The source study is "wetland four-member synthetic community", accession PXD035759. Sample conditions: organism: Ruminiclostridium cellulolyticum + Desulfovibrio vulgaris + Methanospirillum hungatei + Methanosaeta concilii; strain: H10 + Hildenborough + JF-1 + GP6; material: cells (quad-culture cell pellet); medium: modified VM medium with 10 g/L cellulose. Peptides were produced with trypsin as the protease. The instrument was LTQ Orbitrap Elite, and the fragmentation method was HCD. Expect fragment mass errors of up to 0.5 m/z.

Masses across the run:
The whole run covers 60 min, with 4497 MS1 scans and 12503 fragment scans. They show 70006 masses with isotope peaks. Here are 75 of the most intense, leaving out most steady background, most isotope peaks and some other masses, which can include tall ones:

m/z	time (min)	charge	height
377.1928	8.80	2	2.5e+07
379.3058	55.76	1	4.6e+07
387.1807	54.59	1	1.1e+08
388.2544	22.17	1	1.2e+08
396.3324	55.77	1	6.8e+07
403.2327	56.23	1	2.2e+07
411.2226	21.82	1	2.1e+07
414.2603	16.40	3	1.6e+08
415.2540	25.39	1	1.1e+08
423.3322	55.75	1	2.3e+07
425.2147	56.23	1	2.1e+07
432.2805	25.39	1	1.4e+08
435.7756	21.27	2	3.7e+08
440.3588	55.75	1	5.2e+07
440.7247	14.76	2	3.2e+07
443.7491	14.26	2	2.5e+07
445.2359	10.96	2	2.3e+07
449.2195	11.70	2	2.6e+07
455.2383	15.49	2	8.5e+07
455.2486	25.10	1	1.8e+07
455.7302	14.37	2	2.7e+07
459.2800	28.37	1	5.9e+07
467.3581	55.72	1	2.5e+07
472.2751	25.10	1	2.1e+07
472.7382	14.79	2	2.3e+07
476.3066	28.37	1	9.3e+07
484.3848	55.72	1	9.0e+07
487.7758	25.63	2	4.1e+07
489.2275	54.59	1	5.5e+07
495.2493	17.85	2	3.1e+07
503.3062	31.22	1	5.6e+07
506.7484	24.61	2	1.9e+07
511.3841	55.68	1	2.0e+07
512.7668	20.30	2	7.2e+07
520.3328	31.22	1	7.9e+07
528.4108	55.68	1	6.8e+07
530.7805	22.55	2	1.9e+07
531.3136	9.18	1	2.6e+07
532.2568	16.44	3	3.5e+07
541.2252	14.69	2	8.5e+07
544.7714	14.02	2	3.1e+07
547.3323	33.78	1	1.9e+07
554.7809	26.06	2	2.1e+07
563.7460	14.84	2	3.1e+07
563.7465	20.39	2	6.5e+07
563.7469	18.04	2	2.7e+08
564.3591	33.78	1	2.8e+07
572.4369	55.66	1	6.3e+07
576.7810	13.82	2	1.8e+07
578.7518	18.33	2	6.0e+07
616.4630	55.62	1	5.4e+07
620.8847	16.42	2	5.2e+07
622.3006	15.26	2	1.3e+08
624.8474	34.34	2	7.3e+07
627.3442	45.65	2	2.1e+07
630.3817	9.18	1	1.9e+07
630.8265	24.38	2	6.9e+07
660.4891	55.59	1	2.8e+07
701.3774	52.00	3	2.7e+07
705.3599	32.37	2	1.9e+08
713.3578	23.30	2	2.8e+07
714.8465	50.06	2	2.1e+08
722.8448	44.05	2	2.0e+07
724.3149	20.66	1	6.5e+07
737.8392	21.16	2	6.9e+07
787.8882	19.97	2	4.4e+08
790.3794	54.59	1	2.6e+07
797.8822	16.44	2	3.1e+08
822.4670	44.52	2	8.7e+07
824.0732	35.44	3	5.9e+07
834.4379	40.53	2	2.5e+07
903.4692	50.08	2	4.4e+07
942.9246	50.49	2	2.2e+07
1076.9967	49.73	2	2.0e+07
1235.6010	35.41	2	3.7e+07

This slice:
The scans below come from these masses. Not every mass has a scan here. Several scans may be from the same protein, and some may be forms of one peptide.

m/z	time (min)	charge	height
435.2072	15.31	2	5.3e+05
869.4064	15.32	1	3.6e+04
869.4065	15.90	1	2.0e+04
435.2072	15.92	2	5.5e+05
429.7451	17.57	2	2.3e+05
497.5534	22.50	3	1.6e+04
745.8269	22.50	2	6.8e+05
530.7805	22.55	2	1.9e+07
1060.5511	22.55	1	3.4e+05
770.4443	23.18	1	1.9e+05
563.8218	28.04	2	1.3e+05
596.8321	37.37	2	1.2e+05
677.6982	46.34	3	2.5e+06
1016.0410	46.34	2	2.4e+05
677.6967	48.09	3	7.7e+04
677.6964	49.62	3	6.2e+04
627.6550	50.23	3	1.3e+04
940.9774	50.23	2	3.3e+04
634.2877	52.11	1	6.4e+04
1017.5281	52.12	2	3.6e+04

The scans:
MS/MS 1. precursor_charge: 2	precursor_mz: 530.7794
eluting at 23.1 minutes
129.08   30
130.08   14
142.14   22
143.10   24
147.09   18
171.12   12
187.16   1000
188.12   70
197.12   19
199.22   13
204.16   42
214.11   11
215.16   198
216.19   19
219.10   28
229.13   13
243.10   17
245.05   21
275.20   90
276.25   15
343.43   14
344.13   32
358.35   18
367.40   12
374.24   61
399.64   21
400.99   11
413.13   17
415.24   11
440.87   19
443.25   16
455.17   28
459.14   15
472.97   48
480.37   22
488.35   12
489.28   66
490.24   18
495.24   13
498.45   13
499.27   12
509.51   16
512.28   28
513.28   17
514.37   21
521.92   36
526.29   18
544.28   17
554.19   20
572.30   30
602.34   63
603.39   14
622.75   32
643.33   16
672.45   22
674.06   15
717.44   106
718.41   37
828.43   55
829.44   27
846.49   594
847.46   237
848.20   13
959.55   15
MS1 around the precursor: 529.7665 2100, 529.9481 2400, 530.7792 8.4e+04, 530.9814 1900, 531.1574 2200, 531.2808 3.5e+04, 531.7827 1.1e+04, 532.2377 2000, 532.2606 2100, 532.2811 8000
Annotated peaks:
- 187.16: a2
- 846.49: y8
- 847.46: y8 iso1
- 215.16: b2
- 717.44: y7
- 275.20: y3
- 489.28: y5
- 602.34: y6
- 374.24: y4
- 828.43: y8-H2O
- 204.16: y2
- 718.41: y7 iso1
- 521.92: precursor-H2O^2
- 344.13: b3
- 572.30: b5
- 129.08: y1-H2O
- 480.37: y9^2
- 245.05: y5^2
- 490.24: y5 iso1
- 603.39: y6 iso1
Likeliest peptide: TIEDIDVAGK
How sure: 0.99
From: Multifunctional fusion protein (tpiA, B8I4U5)

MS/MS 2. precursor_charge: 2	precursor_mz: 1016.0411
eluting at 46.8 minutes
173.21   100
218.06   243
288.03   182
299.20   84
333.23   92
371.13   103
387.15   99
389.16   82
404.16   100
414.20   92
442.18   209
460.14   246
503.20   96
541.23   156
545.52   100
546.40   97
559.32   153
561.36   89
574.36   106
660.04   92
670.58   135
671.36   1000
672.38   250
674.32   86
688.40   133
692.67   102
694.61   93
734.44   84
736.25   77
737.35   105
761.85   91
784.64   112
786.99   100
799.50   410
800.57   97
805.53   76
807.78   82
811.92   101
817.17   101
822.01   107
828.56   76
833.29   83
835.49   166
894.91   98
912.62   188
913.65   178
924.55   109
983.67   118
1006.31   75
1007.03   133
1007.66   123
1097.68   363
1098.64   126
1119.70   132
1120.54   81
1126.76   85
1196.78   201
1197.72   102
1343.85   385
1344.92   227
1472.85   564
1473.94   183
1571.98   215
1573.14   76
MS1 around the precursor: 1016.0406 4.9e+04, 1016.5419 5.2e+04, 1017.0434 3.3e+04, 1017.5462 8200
Annotated peaks:
- 671.36: y7
- 1472.85: y14
- 799.50: y8
- 1343.85: y13
- 1097.68: y11
- 672.38: y7 iso1
- 460.14: b5
- 218.06: y2
- 1344.92: y13 iso1
- 1571.98: y15
- 442.18: b5-H2O
- 1196.78: y12
- 912.62: y9
- 1473.94: y14 iso1
- 835.49: b8
- 541.23: b6-H2O
- 559.32: b6
- 688.40: b7
- 1007.03: precursor-H2O^2
- 1119.70: b11
- 1098.64: y11 iso1
- 983.67: y10
- 822.01: y16^2
- 574.36: y6
- 371.13: b4-H2O
- 1197.72: y12 iso1
- 173.21: b2
- 404.16: y4
- 387.15: y4-NH3
- 800.57: y8 iso1
- 503.20: y5
- 333.23: y3
- 389.16: b4
- 1120.54: b11 iso1
- 1573.14: y15 iso1
- 805.53: b16-H2O^2
Likeliest peptide: TASEAVEFVNALKPAVADAK
How sure: 0.99
From: Multifunctional fusion protein (tpiA, B8I4U5)

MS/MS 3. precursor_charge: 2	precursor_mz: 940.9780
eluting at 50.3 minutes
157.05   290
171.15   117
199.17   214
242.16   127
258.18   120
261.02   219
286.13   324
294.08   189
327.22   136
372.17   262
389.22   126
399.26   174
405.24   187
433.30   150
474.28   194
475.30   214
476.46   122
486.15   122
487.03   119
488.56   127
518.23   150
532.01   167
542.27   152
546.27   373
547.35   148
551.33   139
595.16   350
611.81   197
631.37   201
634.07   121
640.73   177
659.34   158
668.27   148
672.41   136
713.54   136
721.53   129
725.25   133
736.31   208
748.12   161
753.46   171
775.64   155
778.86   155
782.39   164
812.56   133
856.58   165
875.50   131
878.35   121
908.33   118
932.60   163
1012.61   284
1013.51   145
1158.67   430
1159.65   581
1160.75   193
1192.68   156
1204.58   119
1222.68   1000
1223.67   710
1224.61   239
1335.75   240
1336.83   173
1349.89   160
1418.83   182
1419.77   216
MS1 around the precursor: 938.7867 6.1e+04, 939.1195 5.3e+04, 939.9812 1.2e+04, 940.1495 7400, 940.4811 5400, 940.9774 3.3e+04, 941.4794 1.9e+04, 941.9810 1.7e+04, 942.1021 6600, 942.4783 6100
Annotated peaks:
- 1222.68: y11
- 1223.67: y11 iso1
- 546.27: b5
- 286.13: b3
- 157.05: b2
- 1012.61: y9
- 1335.75: y12
- 631.37: a6
- 611.81: y11^2
- 294.08: y2
- 405.24: y3-H2O
- 399.26: b4
- 1336.83: y12 iso1
- 659.34: b6
- 518.23: a5
- 547.35: b5 iso1
- 551.33: y4
- 721.53: y6
- 258.18: a3
- 1204.58: y11-H2O
Likeliest peptide: GVEIM[Oxidation]LPIGSM[Oxidation]VAQEFK
How sure: 0.99
From: Multifunctional fusion protein (tpiA, B8I4U5)

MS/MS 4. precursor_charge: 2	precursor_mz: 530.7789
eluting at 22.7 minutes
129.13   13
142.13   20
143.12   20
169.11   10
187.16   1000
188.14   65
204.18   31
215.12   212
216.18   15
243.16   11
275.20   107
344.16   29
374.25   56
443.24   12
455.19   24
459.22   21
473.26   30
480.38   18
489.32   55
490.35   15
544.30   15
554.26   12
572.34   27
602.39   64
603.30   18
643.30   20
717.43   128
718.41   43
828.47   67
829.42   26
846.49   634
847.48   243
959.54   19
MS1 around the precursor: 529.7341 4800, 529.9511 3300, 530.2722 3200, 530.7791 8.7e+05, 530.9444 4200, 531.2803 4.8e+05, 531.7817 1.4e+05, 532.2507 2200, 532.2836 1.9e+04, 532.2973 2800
The same precursor as scan 1 and at about the same time. Shared peaks include scan 1's b5, y2, y3, y4, y5, y6, y7 and y8.
Annotated peaks:
- 187.16: a2
- 846.49: y8
- 847.48: y8 iso1
- 215.12: b2
- 717.43: y7
- 275.20: y3
- 828.47: y8-H2O
- 602.39: y6
- 374.25: y4
- 489.32: y5
- 718.41: y7 iso1
- 204.18: y2
- 344.16: b3
- 572.34: b5
- 459.22: b4
- 603.30: y6 iso1
- 490.35: y5 iso1
- 129.13: y1-H2O
Likeliest peptide: TIEDIDVAGK
How sure: 0.99
From: Multifunctional fusion protein (tpiA, B8I4U5)

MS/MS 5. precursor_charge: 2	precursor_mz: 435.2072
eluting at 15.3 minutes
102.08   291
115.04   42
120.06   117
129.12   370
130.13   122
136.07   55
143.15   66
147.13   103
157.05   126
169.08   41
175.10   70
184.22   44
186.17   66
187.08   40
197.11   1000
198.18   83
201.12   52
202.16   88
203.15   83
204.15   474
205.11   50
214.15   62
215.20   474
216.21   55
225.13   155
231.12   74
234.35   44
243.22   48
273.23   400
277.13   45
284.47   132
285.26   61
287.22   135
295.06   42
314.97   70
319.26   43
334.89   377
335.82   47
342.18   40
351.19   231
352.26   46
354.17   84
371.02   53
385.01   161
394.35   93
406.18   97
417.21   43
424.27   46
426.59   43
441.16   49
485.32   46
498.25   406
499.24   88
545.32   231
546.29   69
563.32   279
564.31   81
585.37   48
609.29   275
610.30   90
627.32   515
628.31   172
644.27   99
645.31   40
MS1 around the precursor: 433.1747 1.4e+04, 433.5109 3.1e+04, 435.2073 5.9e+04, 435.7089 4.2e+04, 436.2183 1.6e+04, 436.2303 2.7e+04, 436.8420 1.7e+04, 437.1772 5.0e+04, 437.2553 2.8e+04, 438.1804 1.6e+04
Annotated peaks:
- 627.32: y5
- 215.20: a2
- 204.15: y2
- 498.25: y4
- 129.12: y1-H2O
- 102.08: a1
- 609.29: y5-H2O
- 351.19: y3
- 628.31: y5 iso1
- 225.13: b2-H2O
- 120.06: F immonium
- 147.13: y1
- 499.24: y4 iso1
- 354.17: b3-H2O
- 186.17: y2-H2O
- 243.22: b2
- 352.26: y3 iso1
Likeliest peptide: EIEFM[Oxidation]GK
How sure: 0.99
From: Multifunctional fusion protein (tpiA, B8I4U5)

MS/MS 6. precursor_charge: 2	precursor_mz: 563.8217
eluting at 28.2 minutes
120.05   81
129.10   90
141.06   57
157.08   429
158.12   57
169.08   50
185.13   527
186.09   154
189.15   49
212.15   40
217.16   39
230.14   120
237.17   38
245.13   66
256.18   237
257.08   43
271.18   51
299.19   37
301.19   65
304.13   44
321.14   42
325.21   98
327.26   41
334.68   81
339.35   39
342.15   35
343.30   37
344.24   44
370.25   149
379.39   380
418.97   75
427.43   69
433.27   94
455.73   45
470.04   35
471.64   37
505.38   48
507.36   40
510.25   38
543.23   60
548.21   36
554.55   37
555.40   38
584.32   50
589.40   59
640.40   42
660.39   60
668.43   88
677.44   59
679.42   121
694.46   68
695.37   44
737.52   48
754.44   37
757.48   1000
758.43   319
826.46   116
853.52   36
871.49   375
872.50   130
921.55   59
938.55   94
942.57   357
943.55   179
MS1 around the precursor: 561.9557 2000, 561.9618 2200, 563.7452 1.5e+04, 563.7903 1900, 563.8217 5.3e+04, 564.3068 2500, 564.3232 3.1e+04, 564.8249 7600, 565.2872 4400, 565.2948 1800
Annotated peaks:
- 757.48: y7
- 185.13: b2
- 157.08: a2
- 379.39: y7^2
- 871.49: y8
- 942.57: y9
- 758.43: y7 iso1
- 256.18: b3
- 943.55: y9 iso1
- 370.25: b4
- 872.50: y8 iso1
- 938.55: b9
- 433.27: y4
- 120.05: F immonium
- 694.46: b7
- 660.39: y6
- 589.40: y5
- 921.55: b9-NH3
- 677.44: b7-NH3
- 189.15: y2
- 853.52: y8-H2O
- 342.15: a4
Likeliest peptide: ALANPARPFVA
How sure: 0.99
From: Multifunctional fusion protein (tpiA, B8I4U5)

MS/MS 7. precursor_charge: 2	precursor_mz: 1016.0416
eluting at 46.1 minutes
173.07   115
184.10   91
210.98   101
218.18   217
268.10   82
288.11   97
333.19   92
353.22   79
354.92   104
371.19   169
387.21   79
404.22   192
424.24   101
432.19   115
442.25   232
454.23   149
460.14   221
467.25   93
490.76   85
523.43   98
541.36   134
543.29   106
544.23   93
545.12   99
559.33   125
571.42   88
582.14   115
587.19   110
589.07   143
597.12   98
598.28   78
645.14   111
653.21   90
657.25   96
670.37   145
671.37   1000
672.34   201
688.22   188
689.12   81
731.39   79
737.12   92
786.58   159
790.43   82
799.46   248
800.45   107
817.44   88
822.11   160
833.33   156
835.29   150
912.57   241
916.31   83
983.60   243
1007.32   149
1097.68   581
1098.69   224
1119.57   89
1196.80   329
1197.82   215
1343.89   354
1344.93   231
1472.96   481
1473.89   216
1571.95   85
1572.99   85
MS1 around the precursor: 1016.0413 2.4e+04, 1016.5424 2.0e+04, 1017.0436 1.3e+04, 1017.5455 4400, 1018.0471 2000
Same precursor as scan 2. Shared peaks include that scan's y9, y10, y11, y12, y13, y14, y15 and y16^2.
Annotated peaks:
- 671.37: y7
- 1097.68: y11
- 1472.96: y14
- 1343.89: y13
- 1196.80: y12
- 799.46: y8
- 983.60: y10
- 912.57: y9
- 442.25: b5-H2O
- 1344.93: y13 iso1
- 1098.69: y11 iso1
- 460.14: b5
- 218.18: y2
- 1473.89: y14 iso1
- 1197.82: y12 iso1
- 672.34: y7 iso1
- 404.22: y4
- 688.22: b7
- 371.19: b4-H2O
- 822.11: y16^2
- 786.58: y15^2
- 835.29: b8
- 1007.32: precursor-H2O^2
- 670.37: b7-H2O
- 541.36: b6-H2O
- 559.33: b6
- 432.19: a5
- 173.07: b2
- 800.45: y8 iso1
- 737.12: y14^2
- 333.19: y3
- 1119.57: b11
- 817.44: b8-H2O
- 1572.99: y15 iso1
- 1571.95: y15
- 689.12: b7 iso1
- 387.21: y4-NH3
Likeliest peptide: TASEAVEFVNALKPAVADAK
How sure: 0.99
From: Multifunctional fusion protein (tpiA, B8I4U5)

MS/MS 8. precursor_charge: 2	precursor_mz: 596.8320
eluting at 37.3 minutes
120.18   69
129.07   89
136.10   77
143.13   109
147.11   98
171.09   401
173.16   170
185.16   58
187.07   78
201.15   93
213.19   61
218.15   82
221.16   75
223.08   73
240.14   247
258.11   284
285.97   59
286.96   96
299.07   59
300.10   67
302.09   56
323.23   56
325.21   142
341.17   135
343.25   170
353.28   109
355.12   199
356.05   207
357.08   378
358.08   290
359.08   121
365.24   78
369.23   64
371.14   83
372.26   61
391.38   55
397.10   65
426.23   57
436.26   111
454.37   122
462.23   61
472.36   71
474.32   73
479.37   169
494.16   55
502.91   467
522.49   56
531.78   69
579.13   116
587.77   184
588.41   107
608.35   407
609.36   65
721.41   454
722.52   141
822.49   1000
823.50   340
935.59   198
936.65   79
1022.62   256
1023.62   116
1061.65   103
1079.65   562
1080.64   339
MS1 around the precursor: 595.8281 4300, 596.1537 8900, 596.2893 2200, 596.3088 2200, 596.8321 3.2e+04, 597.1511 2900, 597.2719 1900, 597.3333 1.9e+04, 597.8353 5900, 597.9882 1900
Annotated peaks:
- 822.49: y7
- 1079.65: y10
- 502.91: y9-H2O^2
- 721.41: y6
- 608.35: y5
- 171.09: b2
- 823.50: y7 iso1
- 1080.64: y10 iso1
- 258.11: b3
- 1022.62: y9
- 240.14: b3-H2O
- 935.59: y8
- 587.77: precursor-H2O^2
- 343.25: a4
- 479.37: y4
- 722.52: y6 iso1
- 454.37: b5-H2O
- 1023.62: y9 iso1
- 143.13: a2
- 353.28: b4-H2O
- 1061.65: y10-H2O
- 147.11: y1
- 201.15: y2-NH3
- 129.07: y1-H2O
- 371.14: b4
- 218.15: y2
- 936.65: y8 iso1
- 365.24: y3
- 472.36: b5
- 120.18: F immonium
- 609.36: y5 iso1
- 462.23: y4-NH3
Likeliest peptide: IGSLTIENFAK
How sure: 0.99
From: Multifunctional fusion protein (tpiA, B8I4U5)

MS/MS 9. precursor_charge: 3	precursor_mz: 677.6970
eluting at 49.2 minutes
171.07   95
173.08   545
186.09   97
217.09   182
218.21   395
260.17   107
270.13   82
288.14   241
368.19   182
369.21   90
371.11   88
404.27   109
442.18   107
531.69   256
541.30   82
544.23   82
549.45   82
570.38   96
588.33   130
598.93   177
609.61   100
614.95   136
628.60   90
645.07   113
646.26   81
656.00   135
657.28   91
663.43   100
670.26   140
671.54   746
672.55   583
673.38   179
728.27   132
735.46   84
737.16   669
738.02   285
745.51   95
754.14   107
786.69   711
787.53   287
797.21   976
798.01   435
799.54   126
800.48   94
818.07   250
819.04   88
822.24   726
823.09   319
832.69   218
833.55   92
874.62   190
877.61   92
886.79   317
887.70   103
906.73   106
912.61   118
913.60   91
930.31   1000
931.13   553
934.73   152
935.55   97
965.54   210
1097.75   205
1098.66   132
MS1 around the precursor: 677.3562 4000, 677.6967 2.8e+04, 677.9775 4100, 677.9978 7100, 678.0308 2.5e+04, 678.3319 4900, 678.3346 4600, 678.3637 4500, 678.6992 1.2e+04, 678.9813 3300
Same neutral mass as scan 7, at another charge, but 3 min later. Recurring here: that scan's y4, y7, y8, y9, y11, y14^2, y15^2 and y16^2.
Annotated peaks:
- 930.31: y18^2
- 671.54: y7
- 822.24: y16^2
- 786.69: y15^2
- 737.16: y14^2
- 173.08: b2
- 218.21: y2
- 886.79: y17^2
- 965.54: y19^2
- 1097.75: y11
- 598.93: y12^2
- 1098.66: y11 iso1
- 799.54: y8
- 912.61: y9
- 404.27: y4
- 442.18: b5-H2O
- 260.17: b3
- 541.30: b6-H2O
- 549.45: y11^2
Likeliest peptide: TASEAVEFVNALKPAVADAK
How sure: 0.99
From: Multifunctional fusion protein (tpiA, B8I4U5)

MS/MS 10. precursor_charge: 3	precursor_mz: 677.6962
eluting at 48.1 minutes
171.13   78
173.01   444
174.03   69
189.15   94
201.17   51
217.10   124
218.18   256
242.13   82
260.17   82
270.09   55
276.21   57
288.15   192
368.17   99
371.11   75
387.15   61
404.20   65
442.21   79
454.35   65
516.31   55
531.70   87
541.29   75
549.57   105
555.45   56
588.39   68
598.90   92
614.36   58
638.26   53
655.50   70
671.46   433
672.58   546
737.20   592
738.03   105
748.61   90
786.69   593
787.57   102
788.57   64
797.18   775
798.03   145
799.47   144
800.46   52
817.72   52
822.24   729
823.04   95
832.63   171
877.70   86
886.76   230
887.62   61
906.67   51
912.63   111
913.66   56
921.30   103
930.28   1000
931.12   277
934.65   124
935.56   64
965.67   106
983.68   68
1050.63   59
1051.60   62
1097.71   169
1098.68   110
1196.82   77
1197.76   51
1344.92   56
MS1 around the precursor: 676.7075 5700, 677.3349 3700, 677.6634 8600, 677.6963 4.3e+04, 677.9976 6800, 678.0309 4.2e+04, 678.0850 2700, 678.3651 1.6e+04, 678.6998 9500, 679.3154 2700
Same neutral mass as scan 2, at another charge. The peaks in common include that scan's y4, y7, y8, y9, y10, y11, y12 and y16^2.
Annotated peaks:
- 930.28: y18^2
- 822.24: y16^2
- 786.69: y15^2
- 737.20: y14^2
- 672.58: y13^2
- 173.01: b2
- 671.46: y7
- 218.18: y2
- 886.76: y17^2
- 1097.71: y11
- 799.47: y8
- 912.63: y9
- 1098.68: y11 iso1
- 965.67: y19^2 or y10-H2O
- 549.57: y11^2
- 921.30: y18-H2O^2
- 598.90: y12^2
- 877.70: y17-H2O^2
- 242.13: b3-H2O
- 260.17: b3
- 442.21: b5-H2O
- 1196.82: y12
- 541.29: b6-H2O
- 983.68: y10
- 404.20: y4
- 913.66: y9 iso1
- 800.46: y8 iso1
- 201.17: y2-NH3
- 1197.76: y12 iso1
Likeliest peptide: TASEAVEFVNALKPAVADAK
How sure: 0.99
From: Multifunctional fusion protein (tpiA, B8I4U5)

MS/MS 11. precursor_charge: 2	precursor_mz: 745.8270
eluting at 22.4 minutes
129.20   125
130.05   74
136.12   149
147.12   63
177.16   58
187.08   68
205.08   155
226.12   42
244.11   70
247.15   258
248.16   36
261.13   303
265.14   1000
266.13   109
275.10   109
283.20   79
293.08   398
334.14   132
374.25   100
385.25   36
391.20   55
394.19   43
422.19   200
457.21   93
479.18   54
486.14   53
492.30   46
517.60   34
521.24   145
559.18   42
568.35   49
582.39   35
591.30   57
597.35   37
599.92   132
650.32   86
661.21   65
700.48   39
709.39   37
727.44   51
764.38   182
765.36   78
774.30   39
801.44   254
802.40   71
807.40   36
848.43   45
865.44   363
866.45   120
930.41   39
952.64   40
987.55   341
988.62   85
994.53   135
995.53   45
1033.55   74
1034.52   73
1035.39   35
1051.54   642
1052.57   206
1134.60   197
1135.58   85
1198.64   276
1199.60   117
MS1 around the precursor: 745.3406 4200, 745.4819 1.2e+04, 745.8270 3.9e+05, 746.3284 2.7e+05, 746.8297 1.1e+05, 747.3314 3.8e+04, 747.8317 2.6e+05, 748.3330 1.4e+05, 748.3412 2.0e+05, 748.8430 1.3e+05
Annotated peaks:
- 265.14: a2
- 1051.54: y9
- 293.08: b2
- 865.44: y7
- 261.13: y2
- 1198.64: y10
- 1052.57: y9 iso1
- 422.19: b3-H2O
- 764.38: y6
- 136.12: Y immonium
- 521.24: y4
- 994.53: y8
- 599.92: y10^2
- 129.20: y1-H2O
- 866.45: y7 iso1
- 1199.60: y10 iso1
- 275.10: b2-H2O
- 374.25: y3
- 650.32: y5
- 765.36: y6 iso1
- 1033.55: y9-H2O
- 244.11: y2-NH3
- 147.12: y1
- 479.18: b4-H2O
- 727.44: b6
- 848.43: y7-NH3
- 995.53: y8 iso1
- 709.39: b6-H2O
Likeliest peptide: EYFGETNEM[Oxidation]INK
How sure: 0.99
From: Multifunctional fusion protein (tpiA, B8I4U5)

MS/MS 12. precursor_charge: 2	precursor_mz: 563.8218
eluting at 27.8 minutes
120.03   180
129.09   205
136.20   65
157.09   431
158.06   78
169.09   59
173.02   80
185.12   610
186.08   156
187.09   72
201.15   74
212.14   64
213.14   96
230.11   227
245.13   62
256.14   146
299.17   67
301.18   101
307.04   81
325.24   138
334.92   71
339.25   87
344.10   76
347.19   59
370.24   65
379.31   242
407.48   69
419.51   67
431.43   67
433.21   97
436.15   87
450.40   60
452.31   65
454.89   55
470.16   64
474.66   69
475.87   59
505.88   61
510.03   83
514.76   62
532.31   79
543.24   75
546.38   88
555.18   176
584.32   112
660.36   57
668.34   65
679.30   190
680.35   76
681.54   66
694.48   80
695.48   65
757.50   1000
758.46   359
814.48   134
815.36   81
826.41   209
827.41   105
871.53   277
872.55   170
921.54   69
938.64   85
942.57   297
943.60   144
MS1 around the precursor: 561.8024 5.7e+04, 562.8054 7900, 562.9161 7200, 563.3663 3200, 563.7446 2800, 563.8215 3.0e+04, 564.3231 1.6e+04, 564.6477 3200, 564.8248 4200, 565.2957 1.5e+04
The same precursor as scan 6 and at about the same time. Shared peaks include that scan's b7, b9, y4, y6, y7, y7^2, y8 and y9.
Annotated peaks:
- 757.50: y7
- 185.12: b2
- 157.09: a2
- 758.46: y7 iso1
- 942.57: y9
- 871.53: y8
- 379.31: y7^2
- 120.03: F immonium
- 872.55: y8 iso1
- 256.14: b3
- 943.60: y9 iso1
- 433.21: y4
- 938.64: b9
- 694.48: b7
- 921.54: b9-NH3
- 370.24: b4
- 450.40: b5-NH3
- 660.36: y6
Likeliest peptide: ALANPARPFVA
How sure: 0.99
From: Multifunctional fusion protein (tpiA, B8I4U5)

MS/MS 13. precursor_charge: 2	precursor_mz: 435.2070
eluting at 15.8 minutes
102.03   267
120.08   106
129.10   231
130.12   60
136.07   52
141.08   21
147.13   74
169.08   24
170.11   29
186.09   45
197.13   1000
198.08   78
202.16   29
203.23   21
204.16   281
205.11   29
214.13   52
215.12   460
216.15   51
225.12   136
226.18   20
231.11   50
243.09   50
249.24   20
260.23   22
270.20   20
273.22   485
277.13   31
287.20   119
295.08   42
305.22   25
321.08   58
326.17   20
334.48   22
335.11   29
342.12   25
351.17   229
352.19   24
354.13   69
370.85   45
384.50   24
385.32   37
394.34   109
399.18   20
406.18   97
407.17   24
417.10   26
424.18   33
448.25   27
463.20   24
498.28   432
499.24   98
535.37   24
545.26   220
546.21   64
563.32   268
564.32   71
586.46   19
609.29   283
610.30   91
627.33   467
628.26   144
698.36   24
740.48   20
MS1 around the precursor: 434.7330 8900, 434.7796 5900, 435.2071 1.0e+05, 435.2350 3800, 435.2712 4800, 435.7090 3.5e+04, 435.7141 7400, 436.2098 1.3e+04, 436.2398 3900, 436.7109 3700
Same precursor as scan 5. The peaks in common include scan 5's b2, y1, y2, y3, y4 and y5.
Annotated peaks:
- 627.33: y5
- 215.12: a2
- 498.28: y4
- 609.29: y5-H2O
- 204.16: y2
- 102.03: a1
- 129.10: y1-H2O
- 351.17: y3
- 628.26: y5 iso1
- 225.12: b2-H2O
- 120.08: F immonium
- 499.24: y4 iso1
- 147.13: y1
- 354.13: b3-H2O
- 243.09: b2
- 352.19: y3 iso1
Likeliest peptide: EIEFM[Oxidation]GK
How sure: 0.99
From: Multifunctional fusion protein (tpiA, B8I4U5)

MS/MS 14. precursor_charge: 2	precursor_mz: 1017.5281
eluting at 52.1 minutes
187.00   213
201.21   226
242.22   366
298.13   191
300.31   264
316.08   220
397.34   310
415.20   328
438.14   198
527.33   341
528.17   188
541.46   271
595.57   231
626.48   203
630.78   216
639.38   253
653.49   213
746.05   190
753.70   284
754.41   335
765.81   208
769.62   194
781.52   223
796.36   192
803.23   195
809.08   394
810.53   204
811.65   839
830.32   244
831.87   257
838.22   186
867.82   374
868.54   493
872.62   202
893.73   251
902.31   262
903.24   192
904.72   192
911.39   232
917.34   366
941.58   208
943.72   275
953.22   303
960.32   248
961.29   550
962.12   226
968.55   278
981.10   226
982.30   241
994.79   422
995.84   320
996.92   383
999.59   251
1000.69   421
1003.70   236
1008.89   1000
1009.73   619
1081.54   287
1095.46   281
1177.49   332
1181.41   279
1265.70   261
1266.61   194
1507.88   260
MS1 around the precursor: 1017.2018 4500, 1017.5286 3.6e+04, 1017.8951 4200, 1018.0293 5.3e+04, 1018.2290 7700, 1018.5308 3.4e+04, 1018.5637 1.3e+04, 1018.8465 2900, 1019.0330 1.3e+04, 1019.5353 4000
Annotated peaks: no ion series assigned
Likeliest peptide: not identified

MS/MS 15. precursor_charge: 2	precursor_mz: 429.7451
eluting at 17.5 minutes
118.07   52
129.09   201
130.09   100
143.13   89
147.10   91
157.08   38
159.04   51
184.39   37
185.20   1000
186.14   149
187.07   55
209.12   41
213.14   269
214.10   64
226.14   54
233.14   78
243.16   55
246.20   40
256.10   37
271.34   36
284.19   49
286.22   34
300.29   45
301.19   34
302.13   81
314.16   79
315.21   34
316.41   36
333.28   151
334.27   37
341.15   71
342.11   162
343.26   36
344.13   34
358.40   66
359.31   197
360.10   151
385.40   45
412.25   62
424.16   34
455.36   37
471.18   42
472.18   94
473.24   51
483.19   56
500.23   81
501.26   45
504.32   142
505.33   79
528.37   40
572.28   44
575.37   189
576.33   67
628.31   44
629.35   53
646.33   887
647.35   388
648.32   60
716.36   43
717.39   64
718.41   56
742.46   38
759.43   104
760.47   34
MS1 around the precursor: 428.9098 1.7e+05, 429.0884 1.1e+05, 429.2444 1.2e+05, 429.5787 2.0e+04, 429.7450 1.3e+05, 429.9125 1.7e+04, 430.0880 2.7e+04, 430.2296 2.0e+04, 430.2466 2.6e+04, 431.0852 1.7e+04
Annotated peaks:
- 185.20: a2
- 646.33: y6
- 647.35: y6 iso1
- 213.14: b2
- 129.09: y1-H2O
- 575.37: y5
- 333.28: y2
- 504.32: y4
- 759.43: y7
- 147.10: y1
- 576.33: y5 iso1
- 412.25: b5
- 629.35: y6-NH3
- 159.04: W immonium
- 284.19: b3
- 760.47: y7 iso1
Likeliest peptide: VIAAGNWK
How sure: 0.99
From: Multifunctional fusion protein (tpiA, B8I4U5)

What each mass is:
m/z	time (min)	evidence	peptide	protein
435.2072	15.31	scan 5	EIEFM[Oxidation]GK	tpiA
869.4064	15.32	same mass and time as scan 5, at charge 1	EIEFM[Oxidation]GK	tpiA
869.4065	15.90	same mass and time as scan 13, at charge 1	EIEFM[Oxidation]GK	tpiA
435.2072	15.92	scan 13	EIEFM[Oxidation]GK	tpiA
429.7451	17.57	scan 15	VIAAGNWK	tpiA
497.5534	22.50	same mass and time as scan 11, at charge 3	EYFGETNEM[Oxidation]INK	tpiA
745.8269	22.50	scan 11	EYFGETNEM[Oxidation]INK	tpiA
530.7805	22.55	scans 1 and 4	TIEDIDVAGK	tpiA
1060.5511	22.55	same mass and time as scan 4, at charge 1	TIEDIDVAGK	tpiA
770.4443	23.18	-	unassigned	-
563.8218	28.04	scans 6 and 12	ALANPARPFVA	tpiA
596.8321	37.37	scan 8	IGSLTIENFAK	tpiA
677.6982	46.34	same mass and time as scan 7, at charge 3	TASEAVEFVNALKPAVADAK	tpiA
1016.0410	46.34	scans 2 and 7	TASEAVEFVNALKPAVADAK	tpiA
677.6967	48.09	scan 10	TASEAVEFVNALKPAVADAK	tpiA
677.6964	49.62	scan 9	TASEAVEFVNALKPAVADAK	tpiA
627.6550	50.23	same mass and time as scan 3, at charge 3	GVEIM[Oxidation]LPIGSM[Oxidation]VAQEFK	tpiA
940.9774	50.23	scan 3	GVEIM[Oxidation]LPIGSM[Oxidation]VAQEFK	tpiA
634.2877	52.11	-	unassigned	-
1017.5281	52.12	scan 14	unassigned	-

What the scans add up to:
- Scans 1, 2, 3, 4, 5, 6, 7, 8, 9, 10, 11, 12, 13 and 15: 8 peptides of Multifunctional fusion protein (tpiA, B8I4U5). These scans cover residues 8-17, 178-195, 261-277, 299-309, 402-409, 413-432 and 497-508 of its 646 residues.